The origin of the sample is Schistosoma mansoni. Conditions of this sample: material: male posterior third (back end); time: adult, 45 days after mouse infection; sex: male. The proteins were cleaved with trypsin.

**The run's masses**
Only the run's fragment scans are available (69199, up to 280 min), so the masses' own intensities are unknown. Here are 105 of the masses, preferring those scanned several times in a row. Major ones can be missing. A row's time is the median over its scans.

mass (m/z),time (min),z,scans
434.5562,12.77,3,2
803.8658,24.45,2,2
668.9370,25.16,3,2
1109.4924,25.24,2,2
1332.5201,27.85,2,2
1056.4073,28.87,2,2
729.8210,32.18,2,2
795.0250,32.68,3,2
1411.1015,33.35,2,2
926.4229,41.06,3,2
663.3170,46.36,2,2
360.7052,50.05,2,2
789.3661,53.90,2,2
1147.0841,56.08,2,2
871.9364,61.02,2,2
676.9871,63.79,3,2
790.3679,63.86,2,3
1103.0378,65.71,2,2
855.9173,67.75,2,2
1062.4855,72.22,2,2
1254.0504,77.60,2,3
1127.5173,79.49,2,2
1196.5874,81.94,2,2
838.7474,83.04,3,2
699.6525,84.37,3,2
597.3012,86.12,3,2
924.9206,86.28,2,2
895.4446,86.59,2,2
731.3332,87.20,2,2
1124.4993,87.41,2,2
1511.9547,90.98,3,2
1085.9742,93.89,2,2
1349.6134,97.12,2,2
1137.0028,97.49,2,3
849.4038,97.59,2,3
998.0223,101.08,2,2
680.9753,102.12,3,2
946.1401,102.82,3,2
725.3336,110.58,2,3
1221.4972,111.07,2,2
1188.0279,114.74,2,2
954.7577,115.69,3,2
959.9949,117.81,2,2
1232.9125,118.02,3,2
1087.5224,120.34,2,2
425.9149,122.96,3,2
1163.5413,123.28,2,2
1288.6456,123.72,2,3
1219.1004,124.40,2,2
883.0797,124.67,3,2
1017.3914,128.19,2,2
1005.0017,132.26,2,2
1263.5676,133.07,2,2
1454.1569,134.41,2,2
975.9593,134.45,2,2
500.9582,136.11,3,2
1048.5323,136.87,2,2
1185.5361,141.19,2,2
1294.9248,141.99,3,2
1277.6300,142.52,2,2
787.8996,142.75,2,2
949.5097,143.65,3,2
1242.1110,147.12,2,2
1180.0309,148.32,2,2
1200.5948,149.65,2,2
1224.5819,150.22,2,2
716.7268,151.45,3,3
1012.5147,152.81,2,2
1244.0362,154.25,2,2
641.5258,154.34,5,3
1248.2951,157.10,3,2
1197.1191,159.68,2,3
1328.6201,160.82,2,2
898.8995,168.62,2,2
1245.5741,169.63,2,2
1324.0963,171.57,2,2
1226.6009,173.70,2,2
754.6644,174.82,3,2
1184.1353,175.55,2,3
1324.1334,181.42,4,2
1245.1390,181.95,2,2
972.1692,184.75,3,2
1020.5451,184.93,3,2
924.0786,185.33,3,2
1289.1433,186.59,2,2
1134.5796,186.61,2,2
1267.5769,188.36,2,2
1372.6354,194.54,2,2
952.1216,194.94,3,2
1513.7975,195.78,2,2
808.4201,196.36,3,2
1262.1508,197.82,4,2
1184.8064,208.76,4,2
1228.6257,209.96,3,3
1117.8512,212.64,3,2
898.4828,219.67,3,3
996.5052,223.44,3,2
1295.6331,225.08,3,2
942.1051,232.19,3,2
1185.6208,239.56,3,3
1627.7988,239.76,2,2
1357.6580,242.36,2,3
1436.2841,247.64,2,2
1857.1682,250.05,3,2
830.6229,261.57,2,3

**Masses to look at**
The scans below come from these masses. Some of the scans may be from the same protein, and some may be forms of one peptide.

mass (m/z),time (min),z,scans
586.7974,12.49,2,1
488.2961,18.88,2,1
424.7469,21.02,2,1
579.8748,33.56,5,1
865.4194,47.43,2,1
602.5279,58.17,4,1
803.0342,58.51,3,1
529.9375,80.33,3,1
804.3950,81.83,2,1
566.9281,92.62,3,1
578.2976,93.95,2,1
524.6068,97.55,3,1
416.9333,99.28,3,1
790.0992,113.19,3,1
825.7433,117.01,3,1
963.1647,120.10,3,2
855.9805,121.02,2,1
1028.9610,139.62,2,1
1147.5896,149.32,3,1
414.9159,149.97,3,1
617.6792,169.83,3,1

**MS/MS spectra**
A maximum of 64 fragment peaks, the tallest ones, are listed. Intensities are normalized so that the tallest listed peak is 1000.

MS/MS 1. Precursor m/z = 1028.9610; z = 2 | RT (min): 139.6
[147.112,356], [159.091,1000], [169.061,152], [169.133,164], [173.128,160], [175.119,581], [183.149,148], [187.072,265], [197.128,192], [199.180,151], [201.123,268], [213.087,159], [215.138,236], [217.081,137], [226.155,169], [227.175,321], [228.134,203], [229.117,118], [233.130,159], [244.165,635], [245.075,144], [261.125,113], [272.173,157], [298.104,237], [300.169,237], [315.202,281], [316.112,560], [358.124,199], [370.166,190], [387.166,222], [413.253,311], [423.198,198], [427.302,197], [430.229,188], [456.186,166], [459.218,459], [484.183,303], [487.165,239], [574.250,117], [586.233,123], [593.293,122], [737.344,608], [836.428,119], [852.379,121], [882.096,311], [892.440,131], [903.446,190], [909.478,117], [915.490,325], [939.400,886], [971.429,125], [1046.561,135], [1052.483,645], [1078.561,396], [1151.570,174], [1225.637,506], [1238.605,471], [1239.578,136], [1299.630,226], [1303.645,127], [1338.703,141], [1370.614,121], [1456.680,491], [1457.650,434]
Fragment assignments:
147.112: y1
159.091: immonium W
169.061: b2-H2O
173.128: IS-CO internal
187.072: b2
201.123: IS internal
226.155: y2-H2O
244.165: y2
298.104: b3-H2O
315.202: y3
316.112: b3
430.229: y4
484.183: b4-H2O
593.293: y5
737.344: y7
852.379: y8
939.400: y9
1052.483: y10
1151.570: y11
1238.605: y12
1456.680: y14
Rank 1: EGEWVSMSVISDGSYDAPK
Match probability: 0.99
Next best: none close
Protein: Malate dehydrogenase (G4V7Z7)

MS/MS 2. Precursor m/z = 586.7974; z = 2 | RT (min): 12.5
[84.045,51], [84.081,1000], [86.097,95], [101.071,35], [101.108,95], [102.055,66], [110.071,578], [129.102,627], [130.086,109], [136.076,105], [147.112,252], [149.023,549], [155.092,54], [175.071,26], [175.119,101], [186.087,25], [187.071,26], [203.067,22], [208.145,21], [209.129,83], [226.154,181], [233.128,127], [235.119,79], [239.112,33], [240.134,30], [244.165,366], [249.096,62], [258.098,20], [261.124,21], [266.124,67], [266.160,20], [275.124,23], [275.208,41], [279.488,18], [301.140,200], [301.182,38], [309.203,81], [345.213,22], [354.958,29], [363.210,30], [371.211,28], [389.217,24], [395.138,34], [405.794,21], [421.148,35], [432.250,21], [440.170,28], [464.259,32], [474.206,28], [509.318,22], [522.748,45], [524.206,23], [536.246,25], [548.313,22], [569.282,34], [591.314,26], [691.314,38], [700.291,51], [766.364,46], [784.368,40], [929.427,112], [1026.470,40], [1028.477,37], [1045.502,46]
Fragment assignments:
84.081: immonium K-NH3
101.108: a1
110.071: immonium H
129.102: y1-H2O
130.086: y1-NH3
136.076: immonium Y
147.112: y1
208.145: b2-H2O
209.129: b2-NH3
226.154: b2
244.165: y2
345.213: y3
389.217: b3
395.138: YC[+57.0215]A internal
440.170: C[+57.0215]AAH internal
464.259: y4-H2O
522.748: y9(2+)
691.314: b6
766.364: y7-H2O
784.368: y7
929.427: b8
1026.470: b9
Rank 1: KPYC[+57.0215]AAHTPK
Match probability: 0.99
Next best: none close
Protein: Putative nebulin (A0A5K4ESH2)

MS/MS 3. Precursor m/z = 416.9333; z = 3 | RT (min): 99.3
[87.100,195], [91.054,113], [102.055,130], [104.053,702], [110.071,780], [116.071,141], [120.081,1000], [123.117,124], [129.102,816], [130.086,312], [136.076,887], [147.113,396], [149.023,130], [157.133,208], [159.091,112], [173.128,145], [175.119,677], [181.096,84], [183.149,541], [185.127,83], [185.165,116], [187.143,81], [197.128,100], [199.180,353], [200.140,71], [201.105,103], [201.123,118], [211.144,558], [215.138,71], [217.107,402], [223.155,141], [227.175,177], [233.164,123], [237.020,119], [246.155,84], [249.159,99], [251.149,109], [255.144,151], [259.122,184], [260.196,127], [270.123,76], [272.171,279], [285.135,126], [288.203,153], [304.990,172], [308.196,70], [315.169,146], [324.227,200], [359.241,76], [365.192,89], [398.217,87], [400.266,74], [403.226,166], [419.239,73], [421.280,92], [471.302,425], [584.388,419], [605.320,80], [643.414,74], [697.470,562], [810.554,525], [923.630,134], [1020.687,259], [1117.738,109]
Fragment assignments:
104.053: immonium M
175.119: y1
201.105: a2
255.144: y2-NH3
272.171: y2
308.196: PPL internal
324.227: PLI internal
400.266: y3
421.280: PPLI internal
471.302: y4
584.388: y5
697.470: y6
810.554: y7
923.630: y8
1020.687: y9
1117.738: y10
Rank 1: MPPLILIAKPR
Match probability: 0.99
Next best: none close
Protein: Putative ectonucleotide pyrophosphatase/phosphodiesterase (G4VRB5)

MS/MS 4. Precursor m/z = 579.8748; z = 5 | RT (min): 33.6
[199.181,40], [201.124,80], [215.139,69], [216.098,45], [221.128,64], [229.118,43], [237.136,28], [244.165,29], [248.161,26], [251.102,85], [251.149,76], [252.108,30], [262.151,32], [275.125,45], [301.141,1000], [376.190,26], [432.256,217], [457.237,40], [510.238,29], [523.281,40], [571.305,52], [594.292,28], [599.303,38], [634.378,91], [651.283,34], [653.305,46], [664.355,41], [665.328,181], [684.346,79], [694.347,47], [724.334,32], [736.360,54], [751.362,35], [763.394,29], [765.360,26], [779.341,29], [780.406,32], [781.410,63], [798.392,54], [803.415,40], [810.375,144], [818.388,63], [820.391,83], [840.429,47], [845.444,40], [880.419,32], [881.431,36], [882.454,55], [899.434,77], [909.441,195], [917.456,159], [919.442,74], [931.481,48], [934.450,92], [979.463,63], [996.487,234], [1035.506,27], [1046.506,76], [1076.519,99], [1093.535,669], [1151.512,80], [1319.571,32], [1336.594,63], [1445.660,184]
Fragment assignments:
201.124: a2
229.118: b2
262.151: y2
432.256: y4
599.303: PINHH internal
684.346: y6
736.360: PINHHH internal
798.392: y7
881.431: y8-H2O
899.434: y8
979.463: y9-NH3
996.487: y9
1076.519: y10-NH3
1093.535: y10
Rank 1: IDPINHHHHYDQGHTPPTNHN[+0.9840]GLSR
Match probability: 0.90
Next best: none close
Protein: Putative nebulin (A0A5K4ESH2)

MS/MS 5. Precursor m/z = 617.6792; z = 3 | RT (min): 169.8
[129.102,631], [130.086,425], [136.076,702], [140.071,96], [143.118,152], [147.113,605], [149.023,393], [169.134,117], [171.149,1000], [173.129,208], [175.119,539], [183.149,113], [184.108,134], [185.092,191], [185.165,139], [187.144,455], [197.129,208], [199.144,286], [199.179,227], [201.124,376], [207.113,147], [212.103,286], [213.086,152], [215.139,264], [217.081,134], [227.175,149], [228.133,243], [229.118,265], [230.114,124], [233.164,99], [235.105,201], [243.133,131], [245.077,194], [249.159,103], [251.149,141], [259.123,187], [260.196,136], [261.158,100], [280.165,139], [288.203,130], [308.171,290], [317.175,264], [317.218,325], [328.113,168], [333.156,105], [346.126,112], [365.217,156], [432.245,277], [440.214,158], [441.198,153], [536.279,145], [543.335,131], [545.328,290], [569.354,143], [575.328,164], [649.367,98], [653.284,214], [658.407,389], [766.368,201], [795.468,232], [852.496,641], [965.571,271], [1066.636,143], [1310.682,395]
Fragment assignments:
129.102: y1-H2O
130.086: y1-NH3
147.113: y1
171.149: a2
199.144: b2
260.196: y2
308.171: LGH internal
317.218: y3
328.113: DET-H2O internal
346.126: DET internal
432.245: y4
545.328: y5
658.407: y6
795.468: y7
852.496: y8
965.571: y9
1066.636: y10
1310.682: y12
Rank 1: VVQTLDETLGHLLDGIK
Match probability: 0.99
Next best: none close
Protein: Putative ectonucleotide pyrophosphatase/phosphodiesterase (G4VRB5)

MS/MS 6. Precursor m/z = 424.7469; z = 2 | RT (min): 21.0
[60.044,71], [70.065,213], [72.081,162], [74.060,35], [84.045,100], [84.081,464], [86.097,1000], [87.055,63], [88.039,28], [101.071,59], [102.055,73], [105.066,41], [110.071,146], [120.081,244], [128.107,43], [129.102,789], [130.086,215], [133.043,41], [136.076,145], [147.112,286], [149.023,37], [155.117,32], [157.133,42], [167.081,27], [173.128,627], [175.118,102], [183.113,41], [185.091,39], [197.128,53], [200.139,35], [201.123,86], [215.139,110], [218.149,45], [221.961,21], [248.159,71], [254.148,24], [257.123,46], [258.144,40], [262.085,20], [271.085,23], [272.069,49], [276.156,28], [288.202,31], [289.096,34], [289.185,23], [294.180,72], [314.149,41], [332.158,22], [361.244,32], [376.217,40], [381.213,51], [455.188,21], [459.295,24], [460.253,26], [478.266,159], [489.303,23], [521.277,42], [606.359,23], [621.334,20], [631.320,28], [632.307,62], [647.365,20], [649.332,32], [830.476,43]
Fragment assignments:
60.044: immonium S
84.081: immonium K-NH3
86.097: immonium L/I
129.102: y1-H2O
130.086: y1-NH3
147.112: y1
173.128: a2
183.113: b2-H2O
200.139: y2-H2O
201.123: b2
218.149: y2
289.185: y3
376.217: y4
489.303: y5
647.365: y7
Rank 1: LSSALSAAK at M+1
Match probability: 0.90
Next best: none close
Protein: Malate dehydrogenase (G4V7Z7)

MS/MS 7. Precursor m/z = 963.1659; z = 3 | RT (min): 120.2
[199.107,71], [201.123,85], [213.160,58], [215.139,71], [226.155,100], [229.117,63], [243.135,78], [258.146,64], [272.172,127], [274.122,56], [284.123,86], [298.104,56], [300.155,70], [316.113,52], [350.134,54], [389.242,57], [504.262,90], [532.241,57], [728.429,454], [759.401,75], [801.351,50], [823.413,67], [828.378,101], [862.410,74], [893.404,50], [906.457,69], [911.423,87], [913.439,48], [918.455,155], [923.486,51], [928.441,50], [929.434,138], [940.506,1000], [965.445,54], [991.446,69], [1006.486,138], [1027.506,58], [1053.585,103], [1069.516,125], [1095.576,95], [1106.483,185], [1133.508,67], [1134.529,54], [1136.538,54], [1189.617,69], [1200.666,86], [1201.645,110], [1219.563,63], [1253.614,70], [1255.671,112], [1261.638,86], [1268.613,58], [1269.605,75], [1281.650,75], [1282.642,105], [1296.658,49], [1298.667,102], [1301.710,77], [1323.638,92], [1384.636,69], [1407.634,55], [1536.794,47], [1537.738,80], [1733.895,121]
Fragment assignments:
226.155: b2
728.429: y6
759.401: y13-H2O(2+)
828.378: b7
911.423: b8-H2O
923.486: y8-NH3
929.434: b8
940.506: y8
1053.585: y9
1200.666: y10
1301.710: y11
1733.895: y15
Rank 1: KPYC[+57.0215]AAHTPKPTSFTFIPDTPELLR
Match probability: 0.90
Next best: none close
Protein: Putative nebulin (A0A5K4ESH2)

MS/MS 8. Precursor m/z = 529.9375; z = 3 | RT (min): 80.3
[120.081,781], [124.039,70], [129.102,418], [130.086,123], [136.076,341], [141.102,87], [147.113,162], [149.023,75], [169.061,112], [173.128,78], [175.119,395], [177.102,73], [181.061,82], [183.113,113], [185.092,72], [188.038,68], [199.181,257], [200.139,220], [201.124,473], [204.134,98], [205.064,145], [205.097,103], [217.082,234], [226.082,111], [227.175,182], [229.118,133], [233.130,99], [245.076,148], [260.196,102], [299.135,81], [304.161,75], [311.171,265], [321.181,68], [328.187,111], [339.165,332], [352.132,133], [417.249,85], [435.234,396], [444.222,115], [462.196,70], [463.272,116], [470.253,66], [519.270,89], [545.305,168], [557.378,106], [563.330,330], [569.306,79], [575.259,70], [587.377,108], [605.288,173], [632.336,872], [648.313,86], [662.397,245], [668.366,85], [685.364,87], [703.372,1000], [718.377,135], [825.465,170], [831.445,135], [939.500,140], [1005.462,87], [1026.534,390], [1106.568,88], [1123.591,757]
Fragment assignments:
120.081: immonium F
136.076: immonium Y
175.119: y1
177.102: a2
205.097: b2
299.135: PSN internal
352.132: b3
435.234: y3
462.196: PSNY internal
470.253: y7(2+)
563.330: y4
662.397: y5
825.465: y6
939.500: y7
1026.534: y8
1106.568: y9-NH3
1123.591: y9
Rank 1: FGM[+15.9949]LPSNYVKPYR
Match probability: 0.99
Next best: none close
Protein: Putative nebulin (A0A5K4ESH2)

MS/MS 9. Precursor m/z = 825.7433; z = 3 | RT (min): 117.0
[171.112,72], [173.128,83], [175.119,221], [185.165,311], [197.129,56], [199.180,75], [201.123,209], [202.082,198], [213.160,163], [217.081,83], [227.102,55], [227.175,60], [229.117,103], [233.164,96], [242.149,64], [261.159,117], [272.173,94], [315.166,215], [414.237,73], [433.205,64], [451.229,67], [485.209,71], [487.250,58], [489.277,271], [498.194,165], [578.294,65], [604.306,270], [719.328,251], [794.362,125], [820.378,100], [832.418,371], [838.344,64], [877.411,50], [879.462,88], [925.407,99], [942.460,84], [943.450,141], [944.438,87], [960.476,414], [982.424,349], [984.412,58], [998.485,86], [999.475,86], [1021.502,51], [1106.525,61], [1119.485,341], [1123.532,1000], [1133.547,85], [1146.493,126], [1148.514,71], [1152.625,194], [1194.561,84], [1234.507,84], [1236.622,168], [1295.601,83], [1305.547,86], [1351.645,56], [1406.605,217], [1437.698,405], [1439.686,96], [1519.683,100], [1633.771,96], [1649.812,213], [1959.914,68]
Fragment assignments:
171.112: b2
175.119: y1
578.294: y5
794.362: y7
832.418: b16-NH3(2+)
925.407: y8
982.424: y9
1119.485: y10
1234.507: y11
1305.547: y12
1406.605: y13
1519.683: y14
Rank 1: GLTDKVDIILTADHGMSETSNTR at M+1
Match probability: 0.99
Next best: none close
Protein: Putative ectonucleotide pyrophosphatase/phosphodiesterase (G4VRB5)

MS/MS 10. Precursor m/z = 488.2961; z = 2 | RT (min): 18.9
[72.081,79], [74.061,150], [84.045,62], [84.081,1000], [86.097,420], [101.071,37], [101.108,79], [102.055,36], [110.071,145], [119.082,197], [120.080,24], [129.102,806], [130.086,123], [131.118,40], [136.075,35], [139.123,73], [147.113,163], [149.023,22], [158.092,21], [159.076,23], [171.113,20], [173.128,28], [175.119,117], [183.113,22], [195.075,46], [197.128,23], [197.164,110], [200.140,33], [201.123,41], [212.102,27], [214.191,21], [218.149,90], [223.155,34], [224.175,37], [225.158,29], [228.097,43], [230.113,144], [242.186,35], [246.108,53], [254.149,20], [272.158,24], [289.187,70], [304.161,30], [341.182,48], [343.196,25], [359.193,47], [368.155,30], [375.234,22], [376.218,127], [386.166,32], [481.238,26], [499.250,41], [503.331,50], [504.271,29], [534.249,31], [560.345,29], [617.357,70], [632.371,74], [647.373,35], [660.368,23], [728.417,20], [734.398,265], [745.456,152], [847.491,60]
Fragment assignments:
84.081: immonium K-NH3
86.097: immonium L/I
101.108: a1
129.102: y1-H2O
130.086: y1-NH3
147.113: y1
200.140: y2-H2O
201.123: y2-NH3
214.191: a2
218.149: y2
224.175: b2-H2O
225.158: b2-NH3
228.097: SSA-H2O internal
242.186: b2
246.108: SSA internal
272.158: y3-NH3
289.187: y3
359.193: y4-NH3
376.218: y4
560.345: y6
647.373: y7
734.398: y8
847.491: y9
Rank 1: KLSSALSAAK
Match probability: 0.99
Next best: none close
Protein: Malate dehydrogenase (G4V7Z7)
Further peaks fit a co-eluting peptide: TQLESLRK/2 at m/z 487.78, with b2 230.113, b3 343.196, y4 503.331, y5 632.371, y6 745.456

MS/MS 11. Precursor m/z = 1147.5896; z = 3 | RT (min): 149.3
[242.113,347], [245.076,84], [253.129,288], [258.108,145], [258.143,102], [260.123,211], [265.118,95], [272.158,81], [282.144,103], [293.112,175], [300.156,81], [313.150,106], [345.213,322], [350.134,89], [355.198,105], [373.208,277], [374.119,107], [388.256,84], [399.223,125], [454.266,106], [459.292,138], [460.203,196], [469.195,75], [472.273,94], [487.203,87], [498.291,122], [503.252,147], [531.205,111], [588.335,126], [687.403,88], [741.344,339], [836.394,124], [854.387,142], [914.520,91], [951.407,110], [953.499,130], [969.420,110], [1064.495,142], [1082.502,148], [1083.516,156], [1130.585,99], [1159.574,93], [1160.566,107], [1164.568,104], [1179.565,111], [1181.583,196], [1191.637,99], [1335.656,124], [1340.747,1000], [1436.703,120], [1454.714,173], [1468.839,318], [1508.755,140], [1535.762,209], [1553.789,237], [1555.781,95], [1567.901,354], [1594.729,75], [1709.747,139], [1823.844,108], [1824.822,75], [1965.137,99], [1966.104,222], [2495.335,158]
Fragment assignments:
258.143: y2-NH3
282.144: EIG-H2O internal
300.156: EIG internal
313.150: b3-H2O
374.119: DEE internal
388.256: y3
399.223: y7-H2O(2+)
459.292: y4
460.203: b4
487.203: ELDE internal
498.291: PTTVV internal
588.335: y5
687.403: y6
914.520: y8
1130.585: y10
1191.637: y22(2+)
1340.747: y12
1468.839: y13
1555.781: y28(2+)
1567.901: y14
1966.104: y18
2495.335: y23
Rank 1: TTQELDEEIGETEPTTVVKPLTDVQVEALQK
Match probability: 0.90
Next best: none close
Protein: Family C2 unassigned peptidase (C02 family) (A0A3Q0KJ04)

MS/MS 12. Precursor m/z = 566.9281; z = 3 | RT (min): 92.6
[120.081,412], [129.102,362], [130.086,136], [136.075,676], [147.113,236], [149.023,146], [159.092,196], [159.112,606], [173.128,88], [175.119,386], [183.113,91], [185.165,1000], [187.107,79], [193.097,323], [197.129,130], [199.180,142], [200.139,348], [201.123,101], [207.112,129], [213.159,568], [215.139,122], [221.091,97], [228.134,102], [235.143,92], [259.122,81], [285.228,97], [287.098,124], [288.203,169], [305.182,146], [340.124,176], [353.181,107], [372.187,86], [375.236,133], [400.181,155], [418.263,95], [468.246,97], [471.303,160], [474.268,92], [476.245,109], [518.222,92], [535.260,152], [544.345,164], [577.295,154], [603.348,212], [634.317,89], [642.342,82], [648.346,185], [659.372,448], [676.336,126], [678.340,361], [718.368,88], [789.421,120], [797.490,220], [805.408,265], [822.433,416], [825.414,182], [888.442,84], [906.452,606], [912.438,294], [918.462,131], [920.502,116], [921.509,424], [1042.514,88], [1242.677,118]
Fragment assignments:
129.102: y1-H2O
130.086: y1-NH3
147.113: y1
159.092: immonium W
159.112: a2
187.107: b2
201.123: y4-NH3(2+)
305.182: y3
418.263: y4
1042.514: y8
Rank 1: SVSDHMHDWWLGTK
Match probability: 0.90
Next best: none close
Protein: Malate dehydrogenase (G4V7Z7)
Further peaks fit a co-eluting peptide: GYSFTTTAER/2 at m/z 566.77, with y1 175.119, b2 221.091, y4 476.245, y5 577.295, y6 678.340, y7 825.414, y8 912.438

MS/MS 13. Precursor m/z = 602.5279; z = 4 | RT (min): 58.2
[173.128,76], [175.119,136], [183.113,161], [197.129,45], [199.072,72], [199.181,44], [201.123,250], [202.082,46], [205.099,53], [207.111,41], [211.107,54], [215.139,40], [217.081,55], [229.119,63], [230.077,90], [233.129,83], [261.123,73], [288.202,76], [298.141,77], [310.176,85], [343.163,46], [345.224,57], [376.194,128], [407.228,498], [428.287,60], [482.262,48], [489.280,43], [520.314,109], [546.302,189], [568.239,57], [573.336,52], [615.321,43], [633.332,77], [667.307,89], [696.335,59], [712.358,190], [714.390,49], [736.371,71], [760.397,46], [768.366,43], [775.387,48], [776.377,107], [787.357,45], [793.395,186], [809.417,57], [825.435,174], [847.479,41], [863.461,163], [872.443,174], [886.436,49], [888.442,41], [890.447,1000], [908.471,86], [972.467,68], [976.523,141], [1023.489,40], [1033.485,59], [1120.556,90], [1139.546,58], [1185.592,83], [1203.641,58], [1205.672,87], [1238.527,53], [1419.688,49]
Fragment assignments:
175.119: y1
205.099: b2
376.194: y3
489.280: y4
546.302: y5
615.321: y6-H2O
633.332: y6
787.357: b14(2+)
1238.527: b11
Rank 1: FGLSNHC[+57.0215]TSPHTFSNSSGINSR
Match probability: 0.90
Next best: none close
Protein: Putative nebulin (A0A5K4ESH2)

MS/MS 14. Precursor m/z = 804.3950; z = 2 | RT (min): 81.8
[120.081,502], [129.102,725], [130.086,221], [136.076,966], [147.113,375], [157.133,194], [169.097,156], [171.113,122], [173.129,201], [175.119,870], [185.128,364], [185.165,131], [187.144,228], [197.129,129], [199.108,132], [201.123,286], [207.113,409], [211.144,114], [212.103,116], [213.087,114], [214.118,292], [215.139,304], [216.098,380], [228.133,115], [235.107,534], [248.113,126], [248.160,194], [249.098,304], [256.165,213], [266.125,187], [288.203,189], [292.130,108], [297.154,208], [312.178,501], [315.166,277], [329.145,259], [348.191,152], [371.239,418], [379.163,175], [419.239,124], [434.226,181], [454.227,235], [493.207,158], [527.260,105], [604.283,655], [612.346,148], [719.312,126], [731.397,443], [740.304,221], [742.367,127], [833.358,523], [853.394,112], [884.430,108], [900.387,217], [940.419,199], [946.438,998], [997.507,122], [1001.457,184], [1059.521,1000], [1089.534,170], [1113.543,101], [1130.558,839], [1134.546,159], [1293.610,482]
Fragment assignments:
136.076: immonium Y
157.133: AL-CO internal
169.097: b2-H2O
175.119: y1
185.128: AL internal
207.113: YA-CO internal
216.098: SQ internal
228.133: LN internal
235.107: YA internal
292.130: QY internal
297.154: b3-H2O
312.178: y2
315.166: b3
348.191: YAL internal
379.163: SQY internal
604.283: y4
719.312: y5
833.358: y6
946.438: y7
1059.521: y8
1130.558: y9
1293.610: y10
Rank 1: VSQYALLNDYEHR
Match probability: 0.99
Next best: none close
Protein: Putative ectonucleotide pyrophosphatase/phosphodiesterase (G4VRB5)

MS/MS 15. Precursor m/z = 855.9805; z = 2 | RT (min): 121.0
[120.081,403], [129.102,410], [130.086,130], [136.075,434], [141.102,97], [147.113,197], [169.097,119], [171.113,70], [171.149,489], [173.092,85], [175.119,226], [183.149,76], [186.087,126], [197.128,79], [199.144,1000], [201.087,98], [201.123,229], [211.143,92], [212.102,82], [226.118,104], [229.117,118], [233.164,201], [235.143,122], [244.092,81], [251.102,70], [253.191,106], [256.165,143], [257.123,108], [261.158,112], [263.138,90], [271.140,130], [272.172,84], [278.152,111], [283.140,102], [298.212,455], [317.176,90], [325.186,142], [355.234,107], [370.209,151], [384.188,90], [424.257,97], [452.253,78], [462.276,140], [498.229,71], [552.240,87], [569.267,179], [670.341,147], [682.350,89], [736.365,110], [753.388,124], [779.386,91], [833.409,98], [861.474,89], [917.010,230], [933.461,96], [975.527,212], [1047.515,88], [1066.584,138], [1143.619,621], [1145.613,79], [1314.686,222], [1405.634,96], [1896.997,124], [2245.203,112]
Fragment assignments:
129.102: y1-H2O
130.086: y1-NH3
147.113: y1
171.149: a2
199.144: b2
256.165: VVG internal
271.140: VGN internal
278.152: y2
283.140: NPA internal
298.212: b3
355.234: VVVG internal
370.209: VVGN internal
384.188: PANT internal
462.276: y4
498.229: PANTN internal
569.267: PANTNA internal
975.527: y9
1143.619: y11
1314.686: y13
Rank 1: VVVVGNPANTNALALMK
Match probability: 0.99
Next best: none close
Protein: Malate dehydrogenase (G4V7Z7)

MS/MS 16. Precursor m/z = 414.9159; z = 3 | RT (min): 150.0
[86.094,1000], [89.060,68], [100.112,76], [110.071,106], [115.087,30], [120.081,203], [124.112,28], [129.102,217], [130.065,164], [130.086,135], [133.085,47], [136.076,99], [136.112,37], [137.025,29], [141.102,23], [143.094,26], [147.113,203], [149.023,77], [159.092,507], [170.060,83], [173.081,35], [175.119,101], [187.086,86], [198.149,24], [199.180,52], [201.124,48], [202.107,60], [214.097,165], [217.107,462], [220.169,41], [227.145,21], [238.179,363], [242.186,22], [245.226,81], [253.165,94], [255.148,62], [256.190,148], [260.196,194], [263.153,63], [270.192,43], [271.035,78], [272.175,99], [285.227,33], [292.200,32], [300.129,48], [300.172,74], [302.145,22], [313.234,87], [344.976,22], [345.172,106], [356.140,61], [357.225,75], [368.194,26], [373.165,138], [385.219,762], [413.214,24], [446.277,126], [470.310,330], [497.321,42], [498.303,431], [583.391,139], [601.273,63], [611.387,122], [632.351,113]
Fragment assignments:
129.102: y1-H2O
130.086: y1-NH3
147.113: y1
159.092: immonium W
242.186: y2-H2O
253.165: b2-NH3
260.196: y2
270.192: b2
272.175: LW-CO internal
300.172: LW internal
345.172: WW-CO internal
357.225: a3
368.194: b3-NH3
373.165: WW internal
385.219: b3
446.277: y3
470.310: a4
498.303: b4
583.391: a5
611.387: b5
632.351: y4
Rank 1: IRDILWWLK
Match probability: 0.99
Next best: none close
Protein: Putative ectonucleotide pyrophosphatase/phosphodiesterase (G4VRB5)

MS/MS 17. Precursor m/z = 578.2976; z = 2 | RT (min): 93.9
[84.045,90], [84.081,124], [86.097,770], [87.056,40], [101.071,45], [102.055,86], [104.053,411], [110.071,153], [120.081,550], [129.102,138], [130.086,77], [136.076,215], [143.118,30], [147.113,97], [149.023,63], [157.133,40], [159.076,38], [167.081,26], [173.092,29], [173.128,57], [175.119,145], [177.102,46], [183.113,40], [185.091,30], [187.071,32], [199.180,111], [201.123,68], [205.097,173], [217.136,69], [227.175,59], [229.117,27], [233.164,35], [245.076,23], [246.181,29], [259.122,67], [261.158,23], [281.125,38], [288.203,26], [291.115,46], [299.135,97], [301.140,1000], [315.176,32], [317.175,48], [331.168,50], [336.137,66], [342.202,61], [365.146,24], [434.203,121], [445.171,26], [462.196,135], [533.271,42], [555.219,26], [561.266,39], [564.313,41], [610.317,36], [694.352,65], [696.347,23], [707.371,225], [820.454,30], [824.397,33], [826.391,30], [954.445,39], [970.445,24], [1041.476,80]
Fragment assignments:
84.081: immonium K-NH3
86.097: immonium L/I
87.056: immonium N
104.053: immonium M
120.081: immonium F
129.102: y1-H2O
130.086: y1-NH3
136.076: immonium Y
147.113: y1
167.081: PS-H2O internal
177.102: a2
185.091: PS internal
205.097: b2
246.181: y2
281.125: PSN-H2O internal
299.135: PSN internal
336.137: b3
365.146: SNY internal
462.196: PSNY internal
561.266: PSNYV internal
610.317: y5
707.371: y6
820.454: y7
Rank 1: FGMLPSNYVK
Match probability: 0.85
Next best: something else (0.15)
Protein: Putative nebulin (A0A5K4ESH2)

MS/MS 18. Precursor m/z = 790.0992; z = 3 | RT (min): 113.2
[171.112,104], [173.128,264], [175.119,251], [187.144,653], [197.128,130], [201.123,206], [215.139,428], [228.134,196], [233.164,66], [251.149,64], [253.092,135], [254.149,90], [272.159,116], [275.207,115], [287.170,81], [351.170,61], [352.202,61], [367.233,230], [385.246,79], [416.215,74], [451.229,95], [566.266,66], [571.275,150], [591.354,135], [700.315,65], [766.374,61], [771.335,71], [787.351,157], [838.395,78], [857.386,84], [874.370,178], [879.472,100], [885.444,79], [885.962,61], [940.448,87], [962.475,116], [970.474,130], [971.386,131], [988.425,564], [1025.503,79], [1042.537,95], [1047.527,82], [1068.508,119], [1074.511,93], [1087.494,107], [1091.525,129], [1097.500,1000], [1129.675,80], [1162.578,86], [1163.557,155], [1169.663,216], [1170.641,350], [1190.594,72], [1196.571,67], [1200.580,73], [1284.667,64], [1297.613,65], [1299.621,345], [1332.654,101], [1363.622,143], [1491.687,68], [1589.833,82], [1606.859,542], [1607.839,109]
Fragment assignments:
187.144: a2
197.128: b2-H2O
215.139: b2
254.149: ITG-H2O internal
272.159: ITG internal
275.207: y2
385.246: LITG internal
1047.527: b20(2+)
1129.675: y11
1589.833: y15-NH3
1606.859: y15
Rank 1: TLITGLYPENHGVVGNSLLDKK
Match probability: 0.60
Next best: something else (0.40)
Protein: Putative ectonucleotide pyrophosphatase/phosphodiesterase (G4VRB5), if the peptide is right

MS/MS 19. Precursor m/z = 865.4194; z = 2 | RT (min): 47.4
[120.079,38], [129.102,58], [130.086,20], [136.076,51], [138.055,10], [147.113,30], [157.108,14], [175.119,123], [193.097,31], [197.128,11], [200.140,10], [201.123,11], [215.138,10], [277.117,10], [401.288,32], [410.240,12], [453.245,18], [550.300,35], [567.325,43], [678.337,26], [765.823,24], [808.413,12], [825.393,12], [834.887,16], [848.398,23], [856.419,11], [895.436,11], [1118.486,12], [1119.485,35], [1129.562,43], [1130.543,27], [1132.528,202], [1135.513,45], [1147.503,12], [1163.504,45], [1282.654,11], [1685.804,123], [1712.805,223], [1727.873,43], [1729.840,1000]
Fragment assignments:
136.076: immonium Y
157.108: y1-H2O
175.119: y1
453.245: y4-NH3
550.300: y5-NH3
567.325: y5
856.419: parent-H2O(2+)
1135.513: a10
1163.504: b10
1729.840: parent
Rank 1: RGASYYNSYTPPPTR
Match probability: 0.60
Next best: something else (0.40)
Protein: Putative nebulin (A0A5K4ESH2), if the peptide is right

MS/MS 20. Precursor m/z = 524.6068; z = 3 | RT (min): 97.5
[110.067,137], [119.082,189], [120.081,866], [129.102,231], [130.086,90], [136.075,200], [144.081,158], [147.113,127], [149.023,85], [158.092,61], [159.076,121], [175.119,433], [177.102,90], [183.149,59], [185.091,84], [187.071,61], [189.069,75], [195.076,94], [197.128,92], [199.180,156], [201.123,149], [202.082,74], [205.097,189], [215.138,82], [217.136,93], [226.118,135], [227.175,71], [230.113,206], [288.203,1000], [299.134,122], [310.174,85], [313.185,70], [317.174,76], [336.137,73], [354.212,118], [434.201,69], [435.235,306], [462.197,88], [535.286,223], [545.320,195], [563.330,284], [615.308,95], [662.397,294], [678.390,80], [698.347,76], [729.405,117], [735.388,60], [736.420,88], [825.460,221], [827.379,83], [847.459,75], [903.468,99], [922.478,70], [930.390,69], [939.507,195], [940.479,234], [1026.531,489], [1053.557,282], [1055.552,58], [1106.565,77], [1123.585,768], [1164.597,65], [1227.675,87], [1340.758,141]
Against scan 8, this peptide measures about 15.99 Da lighter. Shared peaks include scan 8's y1, y3, y4, y5, y6, y7, y8 and y9. Shifted by that mass: scan 8's b3 to 336.137.
Fragment assignments:
120.081: immonium F
136.075: immonium Y
158.092: y1-NH3
175.119: y1
177.102: a2
185.091: PS internal
189.069: GM internal
202.082: SN internal
205.097: b2
299.134: PSN internal
336.137: b3
435.235: y3
462.197: PSNY internal
545.320: y4-H2O
563.330: y4
662.397: y5
825.460: y6
922.478: y7-NH3
939.507: y7
1026.531: y8
1106.565: y9-NH3
1123.585: y9
Rank 1: FGMLPSNYVKPYR
Match probability: 0.99
Next best: none close
Protein: Putative nebulin (A0A5K4ESH2)

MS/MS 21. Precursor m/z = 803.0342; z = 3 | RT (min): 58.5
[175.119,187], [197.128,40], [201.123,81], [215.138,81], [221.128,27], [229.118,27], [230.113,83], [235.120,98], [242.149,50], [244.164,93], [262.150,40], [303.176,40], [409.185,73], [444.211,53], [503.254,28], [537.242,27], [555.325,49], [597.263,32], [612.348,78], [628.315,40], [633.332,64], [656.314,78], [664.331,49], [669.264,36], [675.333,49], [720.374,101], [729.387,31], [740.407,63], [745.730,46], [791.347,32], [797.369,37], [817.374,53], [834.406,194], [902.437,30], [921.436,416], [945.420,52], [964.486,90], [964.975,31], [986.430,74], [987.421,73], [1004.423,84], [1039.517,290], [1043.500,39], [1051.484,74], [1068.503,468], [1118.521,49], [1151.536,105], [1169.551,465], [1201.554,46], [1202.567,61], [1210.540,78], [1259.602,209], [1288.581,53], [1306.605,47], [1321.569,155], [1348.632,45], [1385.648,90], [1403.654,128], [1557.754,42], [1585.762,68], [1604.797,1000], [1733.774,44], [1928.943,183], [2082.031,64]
Fragment assignments:
175.119: y1
201.123: LS internal
235.120: PH internal
262.150: y2
628.315: a6
633.332: y6
656.314: b6
817.374: y8-NH3
834.406: y8
921.436: y9
1004.423: b9
1051.484: y10-NH3
1068.503: y10
1151.536: y11-H2O
1169.551: y11
1306.605: y12
1321.569: b12-H2O
1385.648: y13-H2O
1403.654: y13
1733.774: y16-H2O
Rank 1: FGLSNHC[+57.0215]TSPHTFSNSSGINSR
Match probability: 0.99
Next best: none close
Protein: Putative nebulin (A0A5K4ESH2)

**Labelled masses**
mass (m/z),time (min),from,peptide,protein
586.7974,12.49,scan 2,KPYC[+57.0215]AAHTPK,Putative nebulin (A0A5K4ESH2)
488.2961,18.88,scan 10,KLSSALSAAK,Malate dehydrogenase (G4V7Z7)
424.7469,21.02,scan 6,LSSALSAAK at M+1,Malate dehydrogenase (G4V7Z7)
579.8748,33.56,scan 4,IDPINHHHHYDQGHTPPTNHN[+0.9840]GLSR,Putative nebulin (A0A5K4ESH2)
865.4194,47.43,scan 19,RGASYYNSYTPPPTR (uncertain),"Putative nebulin (A0A5K4ESH2), if the peptide is right"
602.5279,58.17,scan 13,FGLSNHC[+57.0215]TSPHTFSNSSGINSR,Putative nebulin (A0A5K4ESH2)
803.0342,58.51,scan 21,FGLSNHC[+57.0215]TSPHTFSNSSGINSR,Putative nebulin (A0A5K4ESH2)
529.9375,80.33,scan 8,FGM[+15.9949]LPSNYVKPYR,Putative nebulin (A0A5K4ESH2)
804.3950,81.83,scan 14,VSQYALLNDYEHR,Putative ectonucleotide pyrophosphatase/phosphodiesterase (G4VRB5)
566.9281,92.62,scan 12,SVSDHMHDWWLGTK,Malate dehydrogenase (G4V7Z7)
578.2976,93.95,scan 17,FGMLPSNYVK,Putative nebulin (A0A5K4ESH2)
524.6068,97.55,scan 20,FGMLPSNYVKPYR,Putative nebulin (A0A5K4ESH2)
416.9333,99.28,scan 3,MPPLILIAKPR,Putative ectonucleotide pyrophosphatase/phosphodiesterase (G4VRB5)
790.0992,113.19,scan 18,TLITGLYPENHGVVGNSLLDKK (uncertain),"Putative ectonucleotide pyrophosphatase/phosphodiesterase (G4VRB5), if the peptide is right"
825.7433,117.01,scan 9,GLTDKVDIILTADHGMSETSNTR at M+1,Putative ectonucleotide pyrophosphatase/phosphodiesterase (G4VRB5)
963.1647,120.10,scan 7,KPYC[+57.0215]AAHTPKPTSFTFIPDTPELLR,Putative nebulin (A0A5K4ESH2)
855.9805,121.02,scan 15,VVVVGNPANTNALALMK,Malate dehydrogenase (G4V7Z7)
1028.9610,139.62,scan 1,EGEWVSMSVISDGSYDAPK,Malate dehydrogenase (G4V7Z7)
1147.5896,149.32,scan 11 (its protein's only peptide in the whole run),TTQELDEEIGETEPTTVVKPLTDVQVEALQK,Family C2 unassigned peptidase (C02 family) (A0A3Q0KJ04) (rests on one peptide)
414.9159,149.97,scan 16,IRDILWWLK,Putative ectonucleotide pyrophosphatase/phosphodiesterase (G4VRB5)
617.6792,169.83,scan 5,VVQTLDETLGHLLDGIK,Putative ectonucleotide pyrophosphatase/phosphodiesterase (G4VRB5)

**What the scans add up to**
- Scans 1, 6, 10, 12 and 15: 5 peptides of Malate dehydrogenase (G4V7Z7). These scans cover residues 126-142 and 239-281 of its 329 residues.
- Scans 2, 4, 7, 8, 13, 17, 20 and 21: 6 peptides of Putative nebulin (A0A5K4ESH2). These scans cover residues 54-78, 161-182, 194-218 and 320-332 of its 332 residues. Scan 19 may belong here too.
- Scans 3, 5, 9, 14 and 16: 5 peptides of Putative ectonucleotide pyrophosphatase/phosphodiesterase (G4VRB5). These scans cover residues 218-230, 237-245, 278-294, 297-319 and 385-395 of its 547 residues. Scan 18 may belong here too.